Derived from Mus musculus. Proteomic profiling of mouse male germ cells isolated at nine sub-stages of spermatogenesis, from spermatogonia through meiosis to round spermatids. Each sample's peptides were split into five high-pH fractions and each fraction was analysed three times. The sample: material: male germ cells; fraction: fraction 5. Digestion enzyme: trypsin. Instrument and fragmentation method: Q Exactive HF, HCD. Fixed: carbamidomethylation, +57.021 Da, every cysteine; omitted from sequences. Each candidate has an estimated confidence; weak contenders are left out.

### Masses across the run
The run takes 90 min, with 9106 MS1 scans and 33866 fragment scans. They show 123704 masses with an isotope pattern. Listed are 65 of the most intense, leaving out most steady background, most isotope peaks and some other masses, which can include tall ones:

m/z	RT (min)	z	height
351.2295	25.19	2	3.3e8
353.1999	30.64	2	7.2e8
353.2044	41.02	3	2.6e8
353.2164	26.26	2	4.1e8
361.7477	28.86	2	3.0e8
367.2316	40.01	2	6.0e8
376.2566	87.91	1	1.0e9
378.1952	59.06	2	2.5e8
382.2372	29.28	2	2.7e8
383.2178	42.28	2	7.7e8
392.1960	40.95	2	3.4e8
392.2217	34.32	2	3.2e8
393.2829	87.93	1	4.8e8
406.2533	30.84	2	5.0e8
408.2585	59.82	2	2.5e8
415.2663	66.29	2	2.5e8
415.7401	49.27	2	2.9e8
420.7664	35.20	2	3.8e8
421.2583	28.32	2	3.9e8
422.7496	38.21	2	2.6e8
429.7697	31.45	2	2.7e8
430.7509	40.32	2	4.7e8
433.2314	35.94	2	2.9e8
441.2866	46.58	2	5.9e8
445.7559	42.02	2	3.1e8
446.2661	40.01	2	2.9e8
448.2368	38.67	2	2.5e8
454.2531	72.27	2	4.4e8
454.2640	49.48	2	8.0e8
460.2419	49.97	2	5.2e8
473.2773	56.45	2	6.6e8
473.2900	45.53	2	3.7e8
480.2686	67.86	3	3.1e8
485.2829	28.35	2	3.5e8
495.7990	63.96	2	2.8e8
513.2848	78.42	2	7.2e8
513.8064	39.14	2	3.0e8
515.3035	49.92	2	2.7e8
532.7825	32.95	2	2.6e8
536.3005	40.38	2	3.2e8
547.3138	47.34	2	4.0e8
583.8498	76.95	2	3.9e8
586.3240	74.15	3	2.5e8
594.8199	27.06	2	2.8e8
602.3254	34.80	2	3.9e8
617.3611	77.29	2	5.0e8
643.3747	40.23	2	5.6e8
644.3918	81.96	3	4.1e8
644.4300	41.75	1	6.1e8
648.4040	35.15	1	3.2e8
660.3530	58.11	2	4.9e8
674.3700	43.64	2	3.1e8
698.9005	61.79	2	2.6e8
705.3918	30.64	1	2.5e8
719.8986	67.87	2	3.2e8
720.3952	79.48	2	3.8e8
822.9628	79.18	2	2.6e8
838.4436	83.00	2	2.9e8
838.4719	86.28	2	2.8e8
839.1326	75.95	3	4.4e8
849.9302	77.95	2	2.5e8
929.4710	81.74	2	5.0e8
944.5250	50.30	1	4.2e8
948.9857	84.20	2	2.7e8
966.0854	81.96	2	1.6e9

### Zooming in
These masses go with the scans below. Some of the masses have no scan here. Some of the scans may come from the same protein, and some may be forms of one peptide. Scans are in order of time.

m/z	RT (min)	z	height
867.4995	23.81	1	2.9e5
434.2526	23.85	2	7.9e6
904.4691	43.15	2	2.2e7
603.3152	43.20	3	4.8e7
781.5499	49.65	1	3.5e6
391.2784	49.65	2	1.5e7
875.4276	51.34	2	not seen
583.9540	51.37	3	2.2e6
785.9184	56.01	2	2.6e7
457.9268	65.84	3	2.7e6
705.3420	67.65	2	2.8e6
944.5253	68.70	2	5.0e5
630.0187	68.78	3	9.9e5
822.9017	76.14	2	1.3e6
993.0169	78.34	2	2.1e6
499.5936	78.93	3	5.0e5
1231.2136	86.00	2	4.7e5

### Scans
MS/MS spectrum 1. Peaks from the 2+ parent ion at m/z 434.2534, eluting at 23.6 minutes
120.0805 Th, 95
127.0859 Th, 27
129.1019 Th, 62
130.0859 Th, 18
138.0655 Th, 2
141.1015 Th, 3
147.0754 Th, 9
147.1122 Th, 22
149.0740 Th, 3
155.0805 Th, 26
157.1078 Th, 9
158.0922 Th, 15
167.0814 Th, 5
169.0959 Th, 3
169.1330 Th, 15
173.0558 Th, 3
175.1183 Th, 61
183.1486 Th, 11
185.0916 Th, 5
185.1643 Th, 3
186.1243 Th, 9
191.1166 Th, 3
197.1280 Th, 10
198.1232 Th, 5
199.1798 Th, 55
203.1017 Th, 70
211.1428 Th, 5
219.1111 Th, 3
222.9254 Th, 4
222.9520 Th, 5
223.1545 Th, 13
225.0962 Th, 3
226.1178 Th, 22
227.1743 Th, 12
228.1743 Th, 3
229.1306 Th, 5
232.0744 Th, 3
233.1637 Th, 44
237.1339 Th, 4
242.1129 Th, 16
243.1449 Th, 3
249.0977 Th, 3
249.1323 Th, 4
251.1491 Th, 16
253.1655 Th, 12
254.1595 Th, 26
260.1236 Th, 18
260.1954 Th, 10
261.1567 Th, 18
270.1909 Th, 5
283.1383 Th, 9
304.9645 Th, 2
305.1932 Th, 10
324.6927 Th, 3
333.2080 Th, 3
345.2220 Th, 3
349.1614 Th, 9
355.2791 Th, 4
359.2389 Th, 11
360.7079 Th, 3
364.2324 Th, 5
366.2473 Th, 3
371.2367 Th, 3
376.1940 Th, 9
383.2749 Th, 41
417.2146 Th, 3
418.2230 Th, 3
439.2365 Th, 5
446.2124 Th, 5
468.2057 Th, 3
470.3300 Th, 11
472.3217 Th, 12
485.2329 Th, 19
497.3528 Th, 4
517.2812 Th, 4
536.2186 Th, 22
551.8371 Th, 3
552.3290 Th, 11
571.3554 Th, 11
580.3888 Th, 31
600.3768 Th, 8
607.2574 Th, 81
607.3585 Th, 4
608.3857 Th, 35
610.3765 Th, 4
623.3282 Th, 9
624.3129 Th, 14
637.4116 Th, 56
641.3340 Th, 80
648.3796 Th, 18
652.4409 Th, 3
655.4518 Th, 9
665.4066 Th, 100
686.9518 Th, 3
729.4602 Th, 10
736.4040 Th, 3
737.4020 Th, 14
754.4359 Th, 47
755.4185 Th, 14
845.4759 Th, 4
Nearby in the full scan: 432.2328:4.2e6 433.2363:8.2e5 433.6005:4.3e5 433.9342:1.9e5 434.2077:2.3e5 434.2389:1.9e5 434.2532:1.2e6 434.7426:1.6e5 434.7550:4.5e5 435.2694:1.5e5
Candidate peptides:
#1 LLRPQGPS (95%)
Source protein: Intermembrane lipid transfer protein VPS13C (Vps13c, Q8BX70)
Ions assigned:
ion	m/z
b6+	665.4066
y6+	641.3340
y2+	203.1017
a6+	637.4116
a2+	199.1798
b3+	383.2749
b5+	608.3857
a5+	580.3888
y5+	485.2329
y3+	260.1236
b6-NH3+	648.3796
y3-H2O+	242.1129
y6-NH3+	624.3129
b2+	227.1743
int PQG	283.1383
y6-H2O+	623.3282
int RPQG	439.2365
y2-H2O+	185.0916
a3+	355.2791
b3-NH3+	366.2473
b6-NH3++	324.6927
y5-NH3+	468.2057
y7-H2O+	736.4040
b6++	333.2080

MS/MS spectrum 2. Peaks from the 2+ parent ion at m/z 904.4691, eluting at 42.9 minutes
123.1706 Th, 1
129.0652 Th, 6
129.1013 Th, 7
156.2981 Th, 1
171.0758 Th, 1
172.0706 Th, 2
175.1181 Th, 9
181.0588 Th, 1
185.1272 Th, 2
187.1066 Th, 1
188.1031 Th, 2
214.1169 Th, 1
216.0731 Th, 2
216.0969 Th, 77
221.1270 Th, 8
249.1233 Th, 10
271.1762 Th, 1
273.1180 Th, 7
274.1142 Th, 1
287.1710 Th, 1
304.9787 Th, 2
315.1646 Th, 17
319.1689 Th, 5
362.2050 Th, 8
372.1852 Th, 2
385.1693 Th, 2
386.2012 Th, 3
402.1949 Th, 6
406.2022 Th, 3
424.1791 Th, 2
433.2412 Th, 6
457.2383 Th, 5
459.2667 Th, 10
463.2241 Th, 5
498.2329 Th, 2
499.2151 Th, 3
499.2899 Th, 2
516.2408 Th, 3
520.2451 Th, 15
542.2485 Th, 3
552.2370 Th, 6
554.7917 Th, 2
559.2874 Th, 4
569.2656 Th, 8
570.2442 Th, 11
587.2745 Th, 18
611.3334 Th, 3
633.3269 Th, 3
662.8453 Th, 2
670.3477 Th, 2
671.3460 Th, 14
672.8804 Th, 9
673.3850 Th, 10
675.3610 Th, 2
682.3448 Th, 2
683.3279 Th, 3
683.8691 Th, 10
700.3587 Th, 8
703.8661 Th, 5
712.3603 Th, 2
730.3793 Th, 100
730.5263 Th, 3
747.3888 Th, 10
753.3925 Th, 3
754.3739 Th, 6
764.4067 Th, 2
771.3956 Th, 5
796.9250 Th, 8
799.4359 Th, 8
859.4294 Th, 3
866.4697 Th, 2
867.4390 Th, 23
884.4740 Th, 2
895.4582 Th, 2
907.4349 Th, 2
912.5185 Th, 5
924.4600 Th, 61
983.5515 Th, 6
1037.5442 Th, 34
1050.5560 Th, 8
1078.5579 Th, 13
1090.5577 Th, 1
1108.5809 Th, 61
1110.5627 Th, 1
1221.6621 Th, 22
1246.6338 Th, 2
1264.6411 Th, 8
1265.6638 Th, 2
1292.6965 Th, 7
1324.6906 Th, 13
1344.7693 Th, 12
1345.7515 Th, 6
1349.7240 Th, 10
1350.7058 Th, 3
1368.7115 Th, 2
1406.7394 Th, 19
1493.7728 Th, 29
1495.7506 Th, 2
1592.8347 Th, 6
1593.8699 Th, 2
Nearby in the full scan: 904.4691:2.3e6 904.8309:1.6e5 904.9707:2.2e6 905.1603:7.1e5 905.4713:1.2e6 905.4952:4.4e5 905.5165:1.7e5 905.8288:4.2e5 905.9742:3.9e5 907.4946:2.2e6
Candidate peptides:
#1 TNVSGGAIALGHPLGGSGSR (99%)
Source protein: 3-ketoacyl-CoA thiolase, mitochondrial (Acaa2, Q8BWT1)
Ions assigned:
ion	m/z
y8+	730.3793
b2+	216.0969
y12+	1108.5809
y10+	924.4600
y11+	1037.5442
y17+	1493.7728
y9+	867.4390
y13+	1221.6621
y16+	1406.7394
b7+	587.2745
b3+	315.1646
y6+	520.2451
b12+	1078.5579
b7-NH3+	570.2442
y17++	747.3888
y15+	1349.7240
y1+	175.1181
b8+	700.3587
b7-H2O+	569.2656
a12+	1050.5560
y18++	796.9250
int SGGA	273.1180
y14+	1292.6965
b4+	402.1949
b9-NH3+	754.3739
int GA	129.0652
y18+	1592.8347
b9+	771.3956
y5+	463.2241
y3+	319.1689
b9-H2O+	753.3925
y7+	633.3269
b8-NH3+	683.3279
b6-NH3+	499.2151
y4+	406.2022
b6+	516.2408
y13++	611.3334
y12++	554.7917
b10+	884.4740
b4-NH3+	385.1693
b8-H2O+	682.3448
y15++	675.3610
a2+	188.1031
parent-H2O++	895.4582
b6-H2O+	498.2329
b10-H2O+	866.4697
int AI	185.1272
y10-NH3+	907.4349
a3+	287.1710
int NV	214.1169
int VS	187.1066

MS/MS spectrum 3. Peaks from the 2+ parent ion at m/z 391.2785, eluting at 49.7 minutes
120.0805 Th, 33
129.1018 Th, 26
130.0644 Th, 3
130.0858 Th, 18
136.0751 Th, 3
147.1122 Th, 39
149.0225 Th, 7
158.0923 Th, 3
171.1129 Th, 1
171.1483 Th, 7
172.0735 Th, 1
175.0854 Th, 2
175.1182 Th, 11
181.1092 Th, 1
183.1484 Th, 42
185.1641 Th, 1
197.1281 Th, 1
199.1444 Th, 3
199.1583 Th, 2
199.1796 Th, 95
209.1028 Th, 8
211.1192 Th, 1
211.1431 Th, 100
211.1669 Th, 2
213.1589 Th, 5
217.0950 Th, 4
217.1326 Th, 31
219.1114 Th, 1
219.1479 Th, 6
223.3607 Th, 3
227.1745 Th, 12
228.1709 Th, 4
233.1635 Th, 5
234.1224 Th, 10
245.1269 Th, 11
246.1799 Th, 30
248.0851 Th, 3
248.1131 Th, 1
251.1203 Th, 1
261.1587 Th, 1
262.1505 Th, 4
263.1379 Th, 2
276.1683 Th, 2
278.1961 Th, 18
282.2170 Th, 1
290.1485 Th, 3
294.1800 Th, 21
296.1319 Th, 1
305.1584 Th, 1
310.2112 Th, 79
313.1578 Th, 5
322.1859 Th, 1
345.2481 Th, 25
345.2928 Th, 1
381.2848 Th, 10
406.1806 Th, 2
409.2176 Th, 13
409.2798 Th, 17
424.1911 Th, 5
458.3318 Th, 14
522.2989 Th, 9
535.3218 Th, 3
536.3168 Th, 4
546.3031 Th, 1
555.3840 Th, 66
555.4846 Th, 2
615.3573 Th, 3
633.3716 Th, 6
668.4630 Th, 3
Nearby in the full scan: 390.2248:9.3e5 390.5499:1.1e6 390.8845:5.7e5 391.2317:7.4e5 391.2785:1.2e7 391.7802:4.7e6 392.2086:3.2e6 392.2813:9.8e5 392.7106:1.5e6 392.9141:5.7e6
Candidate peptides:
#1 IIPLVVK (95%)
Source protein: Cullin-associated NEDD8-dissociated protein 1 (Cand1, Q6ZQ38) (or a close relative)
Ions assigned:
ion	m/z
a2+	199.1796
int PLV	310.2112
y5+	555.3840
y1+	147.1122
y2+	246.1799
y1-H2O+	129.1018
y3+	345.2481
y1-NH3+	130.0858
y5++	278.1961
int PLVV	409.2798
y4+	458.3318
b2+	227.1745
y2-H2O+	228.1709
y6+	668.4630

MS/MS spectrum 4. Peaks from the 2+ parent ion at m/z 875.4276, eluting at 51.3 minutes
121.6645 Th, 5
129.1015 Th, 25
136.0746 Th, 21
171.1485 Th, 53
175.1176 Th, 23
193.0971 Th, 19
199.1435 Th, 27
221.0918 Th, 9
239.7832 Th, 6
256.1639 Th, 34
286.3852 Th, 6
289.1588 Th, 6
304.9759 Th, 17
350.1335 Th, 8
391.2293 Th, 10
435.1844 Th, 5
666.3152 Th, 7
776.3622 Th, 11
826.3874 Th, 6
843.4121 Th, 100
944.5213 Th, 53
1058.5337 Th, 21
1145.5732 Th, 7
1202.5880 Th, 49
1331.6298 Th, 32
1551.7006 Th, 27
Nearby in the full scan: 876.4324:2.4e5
Candidate peptides:
#1 VVGYEGSSKPFFYNR (99%)
Source protein: Intermembrane lipid transfer protein VPS13C (Vps13c, Q8BX70)
Ions assigned:
ion	m/z
y6+	843.4121
a2+	171.1485
y10+	1202.5880
b3+	256.1639
y11+	1331.6298
y13+	1551.7006
b2+	199.1435
y1+	175.1176
Y immonium	136.0746
y8+	1058.5337
int GY-CO	193.0971
y13++	776.3622
int GY	221.0918
int GYE	350.1335
y9+	1145.5732
y11++	666.3152
y2+	289.1588
y6-NH3+	826.3874

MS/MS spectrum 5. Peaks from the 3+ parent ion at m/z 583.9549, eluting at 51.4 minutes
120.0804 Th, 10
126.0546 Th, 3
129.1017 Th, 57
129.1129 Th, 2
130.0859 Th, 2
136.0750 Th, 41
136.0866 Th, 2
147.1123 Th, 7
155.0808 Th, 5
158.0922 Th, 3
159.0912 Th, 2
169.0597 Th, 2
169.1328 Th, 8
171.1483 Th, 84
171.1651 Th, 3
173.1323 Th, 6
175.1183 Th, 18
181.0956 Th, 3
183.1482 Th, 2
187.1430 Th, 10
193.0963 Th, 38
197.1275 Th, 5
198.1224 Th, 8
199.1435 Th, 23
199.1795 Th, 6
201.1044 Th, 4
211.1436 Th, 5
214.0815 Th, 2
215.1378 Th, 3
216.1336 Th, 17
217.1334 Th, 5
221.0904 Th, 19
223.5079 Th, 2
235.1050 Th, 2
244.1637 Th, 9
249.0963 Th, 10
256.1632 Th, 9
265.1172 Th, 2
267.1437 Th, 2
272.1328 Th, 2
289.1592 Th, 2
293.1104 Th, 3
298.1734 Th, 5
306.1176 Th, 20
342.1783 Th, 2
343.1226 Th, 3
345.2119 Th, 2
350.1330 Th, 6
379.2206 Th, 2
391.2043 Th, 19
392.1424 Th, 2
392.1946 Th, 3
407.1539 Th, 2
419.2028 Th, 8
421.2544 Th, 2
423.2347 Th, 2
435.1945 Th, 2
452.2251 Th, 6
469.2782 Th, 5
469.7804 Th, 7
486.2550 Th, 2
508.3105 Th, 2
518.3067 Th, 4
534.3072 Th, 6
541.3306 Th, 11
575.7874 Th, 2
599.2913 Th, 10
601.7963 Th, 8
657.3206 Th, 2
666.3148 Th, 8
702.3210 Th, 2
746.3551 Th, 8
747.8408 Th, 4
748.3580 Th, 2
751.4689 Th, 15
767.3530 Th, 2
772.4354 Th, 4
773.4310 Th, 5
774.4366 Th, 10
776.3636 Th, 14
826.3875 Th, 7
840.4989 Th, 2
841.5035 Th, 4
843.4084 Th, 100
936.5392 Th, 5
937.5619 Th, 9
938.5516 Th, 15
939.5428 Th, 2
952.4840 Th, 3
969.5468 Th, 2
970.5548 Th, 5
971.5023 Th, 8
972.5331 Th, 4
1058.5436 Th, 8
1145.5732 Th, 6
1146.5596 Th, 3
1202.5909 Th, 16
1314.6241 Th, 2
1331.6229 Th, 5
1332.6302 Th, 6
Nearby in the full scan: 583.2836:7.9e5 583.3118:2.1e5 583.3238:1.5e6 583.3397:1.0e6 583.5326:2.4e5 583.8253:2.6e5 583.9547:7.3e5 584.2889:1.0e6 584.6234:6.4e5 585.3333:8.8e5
Same neutral mass as scan 4, in a different charge state and at about the same time. Recurring here: scan 4's y2+, y6+, y8+, y9+, y10+, y11+, y11++ and y13++.
Candidate peptides:
#1 VVGYEGSSKPFFYNR (99%)
Source protein: Intermembrane lipid transfer protein VPS13C (Vps13c, Q8BX70)
Ions assigned:
ion	m/z
y6+	843.4084
a2+	171.1483
Y immonium	136.0750
int GY-CO	193.0963
b2+	199.1435
int GY	221.0904
y1+	175.1183
int SK	216.1336
y10+	1202.5909
y13++	776.3636
y4+	599.2913
F immonium	120.0804
b3+	256.1632
y8+	1058.5436
int SK-H2O	198.1224
y7+	971.5023
y10++	601.7963
y11++	666.3148
y5+	746.3551
y6-NH3+	826.3875
int GYE	350.1330
y3+	452.2251
y9+	1145.5732
y11+ isotope	1332.6302
y11+	1331.6229
y12++	747.8408
int YE	293.1104
int PFF	392.1946
y1-NH3+	158.0922
y2-NH3+	272.1328
int YE-CO	265.1172
y2+	289.1592
y11-NH3+	1314.6241
y7++	486.2550
y11-H2O++	657.3206
y3-NH3+	435.1945
y13-H2O++	767.3530
R immonium	129.1129
int GYEG	407.1539

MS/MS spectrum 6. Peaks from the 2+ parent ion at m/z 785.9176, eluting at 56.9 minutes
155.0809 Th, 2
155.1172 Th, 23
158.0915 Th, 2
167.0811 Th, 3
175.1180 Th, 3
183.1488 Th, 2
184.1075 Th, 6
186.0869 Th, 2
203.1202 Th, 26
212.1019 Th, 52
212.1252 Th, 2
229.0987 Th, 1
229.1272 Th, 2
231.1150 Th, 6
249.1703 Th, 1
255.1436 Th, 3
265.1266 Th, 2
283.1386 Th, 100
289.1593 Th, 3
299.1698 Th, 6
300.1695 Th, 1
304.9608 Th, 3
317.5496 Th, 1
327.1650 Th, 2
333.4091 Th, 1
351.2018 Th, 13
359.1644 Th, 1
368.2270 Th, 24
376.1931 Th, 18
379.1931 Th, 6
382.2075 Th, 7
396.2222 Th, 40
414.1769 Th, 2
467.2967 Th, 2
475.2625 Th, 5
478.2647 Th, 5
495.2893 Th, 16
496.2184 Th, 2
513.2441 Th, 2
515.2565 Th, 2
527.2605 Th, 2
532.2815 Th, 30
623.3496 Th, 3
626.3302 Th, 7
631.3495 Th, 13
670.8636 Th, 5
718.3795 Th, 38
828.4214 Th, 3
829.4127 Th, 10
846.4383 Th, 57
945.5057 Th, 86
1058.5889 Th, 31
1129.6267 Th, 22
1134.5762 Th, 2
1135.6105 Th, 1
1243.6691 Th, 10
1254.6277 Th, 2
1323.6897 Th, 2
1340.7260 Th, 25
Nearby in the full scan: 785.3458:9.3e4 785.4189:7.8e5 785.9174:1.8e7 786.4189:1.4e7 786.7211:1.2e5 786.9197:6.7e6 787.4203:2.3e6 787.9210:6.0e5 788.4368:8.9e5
Candidate peptides:
#1 VMPNAIVQSVGVSGGR (99%)
Source protein: Apoptosis-inducing factor 1, mitochondrial (Aifm1, Q9Z0X1)
Ions assigned:
ion	m/z
int PNA	283.1386
y10+	945.5057
y9+	846.4383
int PN	212.1019
int PNAI	396.2222
y8+	718.3795
y11+	1058.5889
y6+	532.2815
a2+	203.1202
y14+	1340.7260
y12+	1129.6267
y4+	376.1931
int PNAIV	495.2893
y7+	631.3495
y9-NH3+	829.4127
y13+	1243.6691
b6+	626.3302
b2+	231.1150
int PN-CO	184.1075
int NAI	299.1698
y5+	475.2625
y14++	670.8636
y1+	175.1180
int PNAIVQ	623.3496
y3+	289.1593
y9-H2O+	828.4214
int NA	186.0869
b5-NH3+	496.2184
int MPNA	414.1769
y14-NH3+	1323.6897
b5+	513.2441
y1-NH3+	158.0915
y6-NH3+	515.2565
y4-NH3+	359.1644
a3+	300.1695
int MP	229.0987

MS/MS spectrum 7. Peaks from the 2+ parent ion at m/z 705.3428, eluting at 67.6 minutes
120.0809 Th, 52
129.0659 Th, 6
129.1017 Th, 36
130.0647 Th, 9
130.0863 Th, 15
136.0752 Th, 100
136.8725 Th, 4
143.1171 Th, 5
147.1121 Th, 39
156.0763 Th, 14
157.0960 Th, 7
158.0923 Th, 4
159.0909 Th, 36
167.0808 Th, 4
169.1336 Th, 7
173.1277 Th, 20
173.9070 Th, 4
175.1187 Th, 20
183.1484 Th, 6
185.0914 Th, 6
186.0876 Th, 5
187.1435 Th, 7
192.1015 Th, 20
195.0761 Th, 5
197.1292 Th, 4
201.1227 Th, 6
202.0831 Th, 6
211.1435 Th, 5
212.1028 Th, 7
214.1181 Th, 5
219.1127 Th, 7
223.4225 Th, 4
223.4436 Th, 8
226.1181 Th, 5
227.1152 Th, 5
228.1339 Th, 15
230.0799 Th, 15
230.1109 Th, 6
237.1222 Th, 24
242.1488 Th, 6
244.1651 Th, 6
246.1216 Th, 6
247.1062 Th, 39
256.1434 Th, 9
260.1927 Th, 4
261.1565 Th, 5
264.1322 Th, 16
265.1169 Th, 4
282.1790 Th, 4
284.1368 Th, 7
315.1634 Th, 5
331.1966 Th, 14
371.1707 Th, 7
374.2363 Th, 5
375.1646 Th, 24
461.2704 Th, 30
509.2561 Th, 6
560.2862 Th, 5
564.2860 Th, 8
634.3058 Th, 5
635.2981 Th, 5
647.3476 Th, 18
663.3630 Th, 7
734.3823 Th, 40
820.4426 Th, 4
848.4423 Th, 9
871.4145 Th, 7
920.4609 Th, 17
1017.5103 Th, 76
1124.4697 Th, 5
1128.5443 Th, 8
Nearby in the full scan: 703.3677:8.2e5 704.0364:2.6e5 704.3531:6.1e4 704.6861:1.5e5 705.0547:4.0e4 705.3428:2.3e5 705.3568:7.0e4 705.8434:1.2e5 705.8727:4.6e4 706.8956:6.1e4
Candidate peptides:
#1 YTQPWSWSNIK (99%)
Source protein: Intermembrane lipid transfer protein VPS13C (Vps13c, Q8BX70)
Ions assigned:
ion	m/z
Y immonium	136.0752
y8+	1017.5103
y6+	734.3823
b2-H2O+	247.1062
y1+	147.1121
W immonium	159.0909
y1-H2O+	129.1017
y4+	461.2704
a2+	237.1222
b3-H2O+	375.1646
y5+	647.3476
y7+	920.4609
y1-NH3+	130.0863
int NI	228.1339
int PW-CO	256.1434
y9-NH3+	1128.5443
y9-H2O++	564.2860
int PWS	371.1707
int PW	284.1368
int TQ-H2O	212.1028
int SN	202.0831
y8++	509.2561
int TQ	230.1109
int QP	226.1181
y3+	374.2363
int SNI	315.1634
b2+	265.1169
y2+	260.1927

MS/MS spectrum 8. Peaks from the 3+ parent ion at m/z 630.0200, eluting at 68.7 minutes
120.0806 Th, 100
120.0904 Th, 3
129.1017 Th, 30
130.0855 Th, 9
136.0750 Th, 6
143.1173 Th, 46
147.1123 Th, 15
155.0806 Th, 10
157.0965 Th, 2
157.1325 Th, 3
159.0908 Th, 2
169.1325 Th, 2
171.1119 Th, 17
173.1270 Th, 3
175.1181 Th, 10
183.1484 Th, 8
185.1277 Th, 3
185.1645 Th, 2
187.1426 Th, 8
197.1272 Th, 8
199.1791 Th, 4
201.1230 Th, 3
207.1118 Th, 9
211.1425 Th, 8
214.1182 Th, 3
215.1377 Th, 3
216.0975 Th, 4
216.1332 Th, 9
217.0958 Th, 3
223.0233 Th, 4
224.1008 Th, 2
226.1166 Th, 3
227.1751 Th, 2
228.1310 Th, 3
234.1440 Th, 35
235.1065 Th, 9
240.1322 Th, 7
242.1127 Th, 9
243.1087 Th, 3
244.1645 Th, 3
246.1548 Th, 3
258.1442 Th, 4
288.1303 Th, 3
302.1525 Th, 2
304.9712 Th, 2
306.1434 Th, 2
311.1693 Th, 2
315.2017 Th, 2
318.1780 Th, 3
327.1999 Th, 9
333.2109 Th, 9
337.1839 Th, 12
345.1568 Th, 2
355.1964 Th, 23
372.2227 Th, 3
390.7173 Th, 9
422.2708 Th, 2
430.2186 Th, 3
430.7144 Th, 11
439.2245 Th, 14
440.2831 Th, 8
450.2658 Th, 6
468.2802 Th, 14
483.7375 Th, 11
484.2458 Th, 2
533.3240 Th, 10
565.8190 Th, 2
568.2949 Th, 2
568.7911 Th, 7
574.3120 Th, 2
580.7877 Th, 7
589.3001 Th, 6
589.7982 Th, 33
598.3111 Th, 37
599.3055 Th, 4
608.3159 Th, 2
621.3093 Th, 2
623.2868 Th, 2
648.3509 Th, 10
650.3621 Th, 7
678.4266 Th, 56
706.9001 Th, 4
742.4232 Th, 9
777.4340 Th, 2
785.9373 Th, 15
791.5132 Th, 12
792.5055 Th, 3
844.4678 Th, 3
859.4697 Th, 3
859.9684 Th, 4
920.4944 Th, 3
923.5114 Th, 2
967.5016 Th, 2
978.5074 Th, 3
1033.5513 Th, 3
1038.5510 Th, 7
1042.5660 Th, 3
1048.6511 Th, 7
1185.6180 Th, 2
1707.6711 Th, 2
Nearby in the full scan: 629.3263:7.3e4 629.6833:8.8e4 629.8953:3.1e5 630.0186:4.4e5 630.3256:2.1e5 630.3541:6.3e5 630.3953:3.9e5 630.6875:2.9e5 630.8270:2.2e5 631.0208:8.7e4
Candidate peptides:
#1 GLFSAITRPTPVN(deam)SLVSK (99%)
Source protein: E3 UFM1-protein ligase 1 (Ufl1, Q8CCJ3)
Ions assigned:
ion	m/z
F immonium	120.0806
a2+	143.1173
y2+	234.1440
y1-H2O+	129.1017
b2+	171.1119
y15++	785.9373
y1+	147.1123
y6+	648.3509
y5+	533.3240
y2-H2O+	216.1332
y1-NH3+	130.0855
y14++	742.4232
y3+	333.2109
y12++	650.3621
y16++ isotope	859.9684
y13++	706.9001
b3+	318.1780
y10+	1042.5660
int FSA-H2O	288.1303
y4-NH3++	215.1377
y8+	844.4678
y16++	859.4697
int FSA	306.1434
y3-H2O+	315.2017
y15-NH3++	777.4340

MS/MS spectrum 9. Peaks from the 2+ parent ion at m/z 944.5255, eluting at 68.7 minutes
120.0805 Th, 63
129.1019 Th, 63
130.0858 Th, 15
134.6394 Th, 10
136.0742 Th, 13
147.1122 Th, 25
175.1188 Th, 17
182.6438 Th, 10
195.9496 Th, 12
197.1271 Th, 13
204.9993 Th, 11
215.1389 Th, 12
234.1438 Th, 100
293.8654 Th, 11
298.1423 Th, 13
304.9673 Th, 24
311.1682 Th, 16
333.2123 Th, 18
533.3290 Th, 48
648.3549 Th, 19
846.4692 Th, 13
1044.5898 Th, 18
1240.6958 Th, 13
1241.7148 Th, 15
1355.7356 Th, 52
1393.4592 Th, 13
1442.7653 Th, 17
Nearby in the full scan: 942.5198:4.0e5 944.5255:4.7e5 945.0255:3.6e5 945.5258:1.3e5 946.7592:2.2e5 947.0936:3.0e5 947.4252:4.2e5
Same neutral mass as scan 8, in a different charge state and at about the same time. The peaks in common include scan 8's y1+, y2+, y3+, y5+ and y6+.
Candidate peptides:
#1 GLFSAITRPTPVN(deam)SLVSK (90%)
Source protein: E3 UFM1-protein ligase 1 (Ufl1, Q8CCJ3)
Ions assigned:
ion	m/z
y2+	234.1438
y1-H2O+	129.1019
F immonium	120.0805
b13+	1355.7356
y5+	533.3290
y1+	147.1122
y6+	648.3549
y3+	333.2123
b10+	1044.5898
b14+	1442.7653
y1-NH3+	130.0858
b8+	846.4692
int PV	197.1271
b12+	1240.6958
int IT	215.1389

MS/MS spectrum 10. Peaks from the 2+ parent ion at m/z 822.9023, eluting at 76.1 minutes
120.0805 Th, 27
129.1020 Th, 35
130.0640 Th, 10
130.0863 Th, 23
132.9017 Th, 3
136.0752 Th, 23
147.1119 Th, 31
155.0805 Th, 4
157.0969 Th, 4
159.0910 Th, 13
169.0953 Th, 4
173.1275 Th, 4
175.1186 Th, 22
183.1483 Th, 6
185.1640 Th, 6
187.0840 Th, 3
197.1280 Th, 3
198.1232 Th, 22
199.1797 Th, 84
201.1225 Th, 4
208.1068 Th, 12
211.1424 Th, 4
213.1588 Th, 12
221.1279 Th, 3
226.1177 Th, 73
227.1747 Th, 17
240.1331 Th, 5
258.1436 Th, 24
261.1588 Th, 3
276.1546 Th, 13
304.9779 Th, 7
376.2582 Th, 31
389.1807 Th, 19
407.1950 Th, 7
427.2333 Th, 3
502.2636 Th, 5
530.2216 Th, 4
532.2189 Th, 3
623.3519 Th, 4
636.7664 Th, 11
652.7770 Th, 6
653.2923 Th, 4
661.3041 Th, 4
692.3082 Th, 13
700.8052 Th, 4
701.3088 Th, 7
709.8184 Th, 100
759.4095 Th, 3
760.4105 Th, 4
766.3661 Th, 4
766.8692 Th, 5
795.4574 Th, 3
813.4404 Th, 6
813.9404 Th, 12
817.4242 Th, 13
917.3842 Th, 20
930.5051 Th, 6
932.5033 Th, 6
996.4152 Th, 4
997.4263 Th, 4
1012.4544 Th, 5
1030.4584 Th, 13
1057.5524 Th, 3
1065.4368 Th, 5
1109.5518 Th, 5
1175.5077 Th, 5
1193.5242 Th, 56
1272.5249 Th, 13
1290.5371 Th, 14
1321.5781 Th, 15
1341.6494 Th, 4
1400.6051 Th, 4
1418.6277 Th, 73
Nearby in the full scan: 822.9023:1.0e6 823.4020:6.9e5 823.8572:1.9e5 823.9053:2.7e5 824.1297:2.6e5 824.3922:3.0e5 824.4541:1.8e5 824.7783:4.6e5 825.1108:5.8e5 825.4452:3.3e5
Candidate peptides: none found

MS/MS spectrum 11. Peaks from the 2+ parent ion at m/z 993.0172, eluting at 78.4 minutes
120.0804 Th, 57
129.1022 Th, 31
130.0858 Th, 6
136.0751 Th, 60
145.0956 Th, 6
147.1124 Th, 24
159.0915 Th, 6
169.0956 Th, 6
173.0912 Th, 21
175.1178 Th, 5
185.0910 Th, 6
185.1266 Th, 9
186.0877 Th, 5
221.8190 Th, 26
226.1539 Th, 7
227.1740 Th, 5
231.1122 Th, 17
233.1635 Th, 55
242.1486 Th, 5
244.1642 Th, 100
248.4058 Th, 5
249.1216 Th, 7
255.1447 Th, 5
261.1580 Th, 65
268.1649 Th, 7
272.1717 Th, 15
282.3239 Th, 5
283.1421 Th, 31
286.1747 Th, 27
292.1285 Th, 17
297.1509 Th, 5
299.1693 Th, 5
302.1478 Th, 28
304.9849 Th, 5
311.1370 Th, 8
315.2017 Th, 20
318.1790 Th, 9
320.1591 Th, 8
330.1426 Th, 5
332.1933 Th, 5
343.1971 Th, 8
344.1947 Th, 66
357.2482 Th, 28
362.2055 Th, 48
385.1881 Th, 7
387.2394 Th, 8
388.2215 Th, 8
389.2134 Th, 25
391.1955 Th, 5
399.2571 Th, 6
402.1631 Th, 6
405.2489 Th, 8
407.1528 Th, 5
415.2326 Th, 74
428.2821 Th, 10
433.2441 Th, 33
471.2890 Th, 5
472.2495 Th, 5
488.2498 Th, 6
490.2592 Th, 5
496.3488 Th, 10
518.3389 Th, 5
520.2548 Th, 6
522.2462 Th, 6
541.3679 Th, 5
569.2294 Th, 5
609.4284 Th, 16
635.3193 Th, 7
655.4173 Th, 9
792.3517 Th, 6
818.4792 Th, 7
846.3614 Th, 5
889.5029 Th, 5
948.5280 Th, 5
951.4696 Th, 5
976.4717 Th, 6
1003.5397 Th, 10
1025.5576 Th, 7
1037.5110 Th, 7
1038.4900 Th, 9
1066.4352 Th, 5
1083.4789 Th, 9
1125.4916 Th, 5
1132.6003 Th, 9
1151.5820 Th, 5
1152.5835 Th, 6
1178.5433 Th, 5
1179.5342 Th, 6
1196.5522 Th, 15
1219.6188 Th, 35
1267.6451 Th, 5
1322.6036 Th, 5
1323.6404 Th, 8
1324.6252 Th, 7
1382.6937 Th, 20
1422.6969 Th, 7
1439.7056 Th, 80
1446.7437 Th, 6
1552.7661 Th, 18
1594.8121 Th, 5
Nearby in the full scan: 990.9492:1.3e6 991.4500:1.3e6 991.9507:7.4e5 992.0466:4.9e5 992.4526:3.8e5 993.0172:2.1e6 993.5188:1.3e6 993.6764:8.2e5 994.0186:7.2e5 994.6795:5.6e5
Candidate peptides:
#1 LFTAIGYSENAYNLALPK (99%)
Source protein: Intermembrane lipid transfer protein VPS13C (Vps13c, Q8BX70)
Ions assigned:
ion	m/z
y2+	244.1642
y13+	1439.7056
b4-H2O+	415.2326
b3-H2O+	344.1947
b2+	261.1580
Y immonium	136.0751
F immonium	120.0804
a2+	233.1635
b3+	362.2055
y11+	1219.6188
b4+	433.2441
y1-H2O+	129.1022
int FTA-H2O	302.1478
y3+	357.2482
int TAI	286.1747
y1+	147.1124
int TA	173.0912
y12+	1382.6937
y14+	1552.7661
int FT-H2O	231.1122
y9+	1003.5397
y4+	428.2821
y10+	1132.6003
y6+	655.4173
int AI	185.1266
int FTA	320.1591
int TAIG	343.1971
a4+	405.2489
y2-H2O+	226.1539
int TAI-H2O	268.1649
y7+	818.4792
int FT	249.1216
y13-NH3+	1422.6969
int SENA	402.1631
y1-NH3+	130.0858
int TA-CO	145.0956
int YNL	391.1955
int NLA	299.1693
y8+	889.5029
int NA	186.0877
y5+	541.3679
int AIG	242.1486

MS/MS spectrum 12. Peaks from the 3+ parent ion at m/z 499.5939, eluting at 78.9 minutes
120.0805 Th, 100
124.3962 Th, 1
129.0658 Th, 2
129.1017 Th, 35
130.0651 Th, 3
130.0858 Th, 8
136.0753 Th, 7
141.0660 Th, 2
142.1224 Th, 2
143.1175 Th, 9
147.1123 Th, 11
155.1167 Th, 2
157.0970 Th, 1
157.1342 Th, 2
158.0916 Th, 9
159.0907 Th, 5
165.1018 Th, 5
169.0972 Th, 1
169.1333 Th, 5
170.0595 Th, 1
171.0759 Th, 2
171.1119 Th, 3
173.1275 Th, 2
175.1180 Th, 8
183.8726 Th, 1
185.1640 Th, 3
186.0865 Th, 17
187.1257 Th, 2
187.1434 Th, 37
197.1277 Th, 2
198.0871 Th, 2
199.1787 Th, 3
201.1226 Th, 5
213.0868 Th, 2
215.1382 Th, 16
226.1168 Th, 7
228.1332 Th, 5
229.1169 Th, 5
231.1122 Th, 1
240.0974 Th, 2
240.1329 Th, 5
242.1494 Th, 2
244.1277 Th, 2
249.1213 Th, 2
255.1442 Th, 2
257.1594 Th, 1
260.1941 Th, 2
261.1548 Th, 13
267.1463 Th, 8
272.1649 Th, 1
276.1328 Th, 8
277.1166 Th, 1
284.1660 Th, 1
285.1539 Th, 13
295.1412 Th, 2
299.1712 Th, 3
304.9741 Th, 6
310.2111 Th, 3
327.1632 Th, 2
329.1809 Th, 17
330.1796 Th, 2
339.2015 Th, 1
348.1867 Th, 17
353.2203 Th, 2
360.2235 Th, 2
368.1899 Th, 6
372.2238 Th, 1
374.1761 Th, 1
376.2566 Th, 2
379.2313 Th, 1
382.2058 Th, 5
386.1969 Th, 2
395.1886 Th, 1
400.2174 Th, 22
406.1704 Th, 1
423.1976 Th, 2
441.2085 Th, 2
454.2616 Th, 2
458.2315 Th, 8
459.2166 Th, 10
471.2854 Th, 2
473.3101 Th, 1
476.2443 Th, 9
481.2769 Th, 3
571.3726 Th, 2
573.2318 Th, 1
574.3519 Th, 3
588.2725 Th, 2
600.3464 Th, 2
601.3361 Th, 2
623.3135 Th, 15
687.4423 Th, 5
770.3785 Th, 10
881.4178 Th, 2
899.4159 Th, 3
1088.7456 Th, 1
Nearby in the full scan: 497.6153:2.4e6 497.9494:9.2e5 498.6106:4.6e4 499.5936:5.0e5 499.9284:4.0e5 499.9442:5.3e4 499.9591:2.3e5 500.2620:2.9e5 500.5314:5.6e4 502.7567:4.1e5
Candidate peptides:
#1 TINAVVEFFQSNK (99%)
Source protein: Intermembrane lipid transfer protein VPS13C (Vps13c, Q8BX70)
Ions assigned:
ion	m/z
F immonium	120.0805
a2+	187.1434
y1-H2O+	129.1017
b4+	400.2174
b3+	329.1809
y3+	348.1867
int NA	186.0865
b2+	215.1382
y5+	623.3135
int NAV	285.1539
y2+	261.1548
y1+	147.1123
y4-NH3+	459.2166
y6+	770.3785
int AV-CO	143.1175
int NA-CO	158.0916
y4+	476.2443
y1-NH3+	130.0858
int FF-CO	267.1463
int FQ	276.1328
y4-H2O+	458.2315
int VE-CO	201.1226
int VE	229.1169
int IN	228.1332
b4-H2O+	382.2058
y7+	899.4159
int AV	171.1119
b5-H2O+	481.2769
int INA	299.1712
b2-H2O+	197.1277
y3-H2O+	330.1796
y2-NH3+	244.1277
y7-H2O++	441.2085
int FFQ	423.1976
int EF-CO	249.1213
int FF	295.1412
y7-H2O+	881.4178
a4+	372.2238
int EF	277.1166

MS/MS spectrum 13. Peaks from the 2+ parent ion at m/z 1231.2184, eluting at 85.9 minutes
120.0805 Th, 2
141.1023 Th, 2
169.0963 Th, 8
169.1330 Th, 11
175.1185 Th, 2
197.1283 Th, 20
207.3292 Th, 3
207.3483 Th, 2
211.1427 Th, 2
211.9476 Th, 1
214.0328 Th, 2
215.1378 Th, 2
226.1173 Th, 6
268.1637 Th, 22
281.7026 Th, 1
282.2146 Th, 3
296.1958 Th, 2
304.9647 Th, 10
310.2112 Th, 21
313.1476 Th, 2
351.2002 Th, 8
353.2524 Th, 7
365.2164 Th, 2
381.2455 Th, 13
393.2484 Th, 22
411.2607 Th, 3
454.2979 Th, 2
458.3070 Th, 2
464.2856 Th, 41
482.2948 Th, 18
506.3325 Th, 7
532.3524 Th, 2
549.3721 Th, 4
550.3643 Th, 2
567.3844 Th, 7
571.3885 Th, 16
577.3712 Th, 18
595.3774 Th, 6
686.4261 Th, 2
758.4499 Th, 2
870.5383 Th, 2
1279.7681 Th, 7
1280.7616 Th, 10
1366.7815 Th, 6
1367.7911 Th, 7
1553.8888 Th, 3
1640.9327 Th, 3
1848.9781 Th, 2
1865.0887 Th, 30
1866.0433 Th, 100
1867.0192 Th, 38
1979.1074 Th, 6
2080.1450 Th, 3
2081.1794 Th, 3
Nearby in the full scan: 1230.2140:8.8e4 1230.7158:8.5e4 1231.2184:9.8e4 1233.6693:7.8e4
Candidate peptides:
#1 APVIVIPQSSLSTNAVVVDLGLIR (75%)
#2 something unlisted (25%)
Source protein: Intermembrane lipid transfer protein VPS13C (Vps13c, Q8BX70), if the peptide is right
Ions assigned:
ion	m/z
b3+	268.1637
y5+	571.3885
b4+	381.2455
b2+	169.0963
a4+	353.2524
y20+	2081.1794
a2+	141.1023
y6+	686.4261
y1+	175.1185
y4+	458.3070

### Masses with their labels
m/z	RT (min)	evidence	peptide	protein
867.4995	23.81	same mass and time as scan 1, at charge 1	LLRPQGPS	Vps13c
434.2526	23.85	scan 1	LLRPQGPS	Vps13c
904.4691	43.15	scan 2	TNVSGGAIALGHPLGGSGSR	Acaa2
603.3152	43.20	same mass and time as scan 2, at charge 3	TNVSGGAIALGHPLGGSGSR	Acaa2
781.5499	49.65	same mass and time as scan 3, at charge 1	IIPLVVK	Cand1 (or a close relative)
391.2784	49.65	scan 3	IIPLVVK	Cand1 (or a close relative)
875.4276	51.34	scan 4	VVGYEGSSKPFFYNR	Vps13c
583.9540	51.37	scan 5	VVGYEGSSKPFFYNR	Vps13c
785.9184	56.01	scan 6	VMPNAIVQSVGVSGGR	Aifm1
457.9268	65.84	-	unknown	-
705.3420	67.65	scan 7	YTQPWSWSNIK	Vps13c
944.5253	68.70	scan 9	GLFSAITRPTPVN(deam)SLVSK	Ufl1
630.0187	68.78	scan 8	GLFSAITRPTPVN(deam)SLVSK	Ufl1
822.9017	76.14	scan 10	unknown	-
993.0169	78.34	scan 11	LFTAIGYSENAYNLALPK	Vps13c
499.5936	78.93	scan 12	TINAVVEFFQSNK	Vps13c
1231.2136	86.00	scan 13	APVIVIPQSSLSTNAVVVDLGLIR (uncertain)	Vps13c, if the peptide is right

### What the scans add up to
- Scans 1, 4, 5, 7, 11 and 12: 5 peptides of Intermembrane lipid transfer protein VPS13C (Vps13c, Q8BX70). These scans cover residues 389-399, 507-524, 639-651, 2917-2931 and 3741-3748 of its 3748 residues. Scan 13 may belong here too.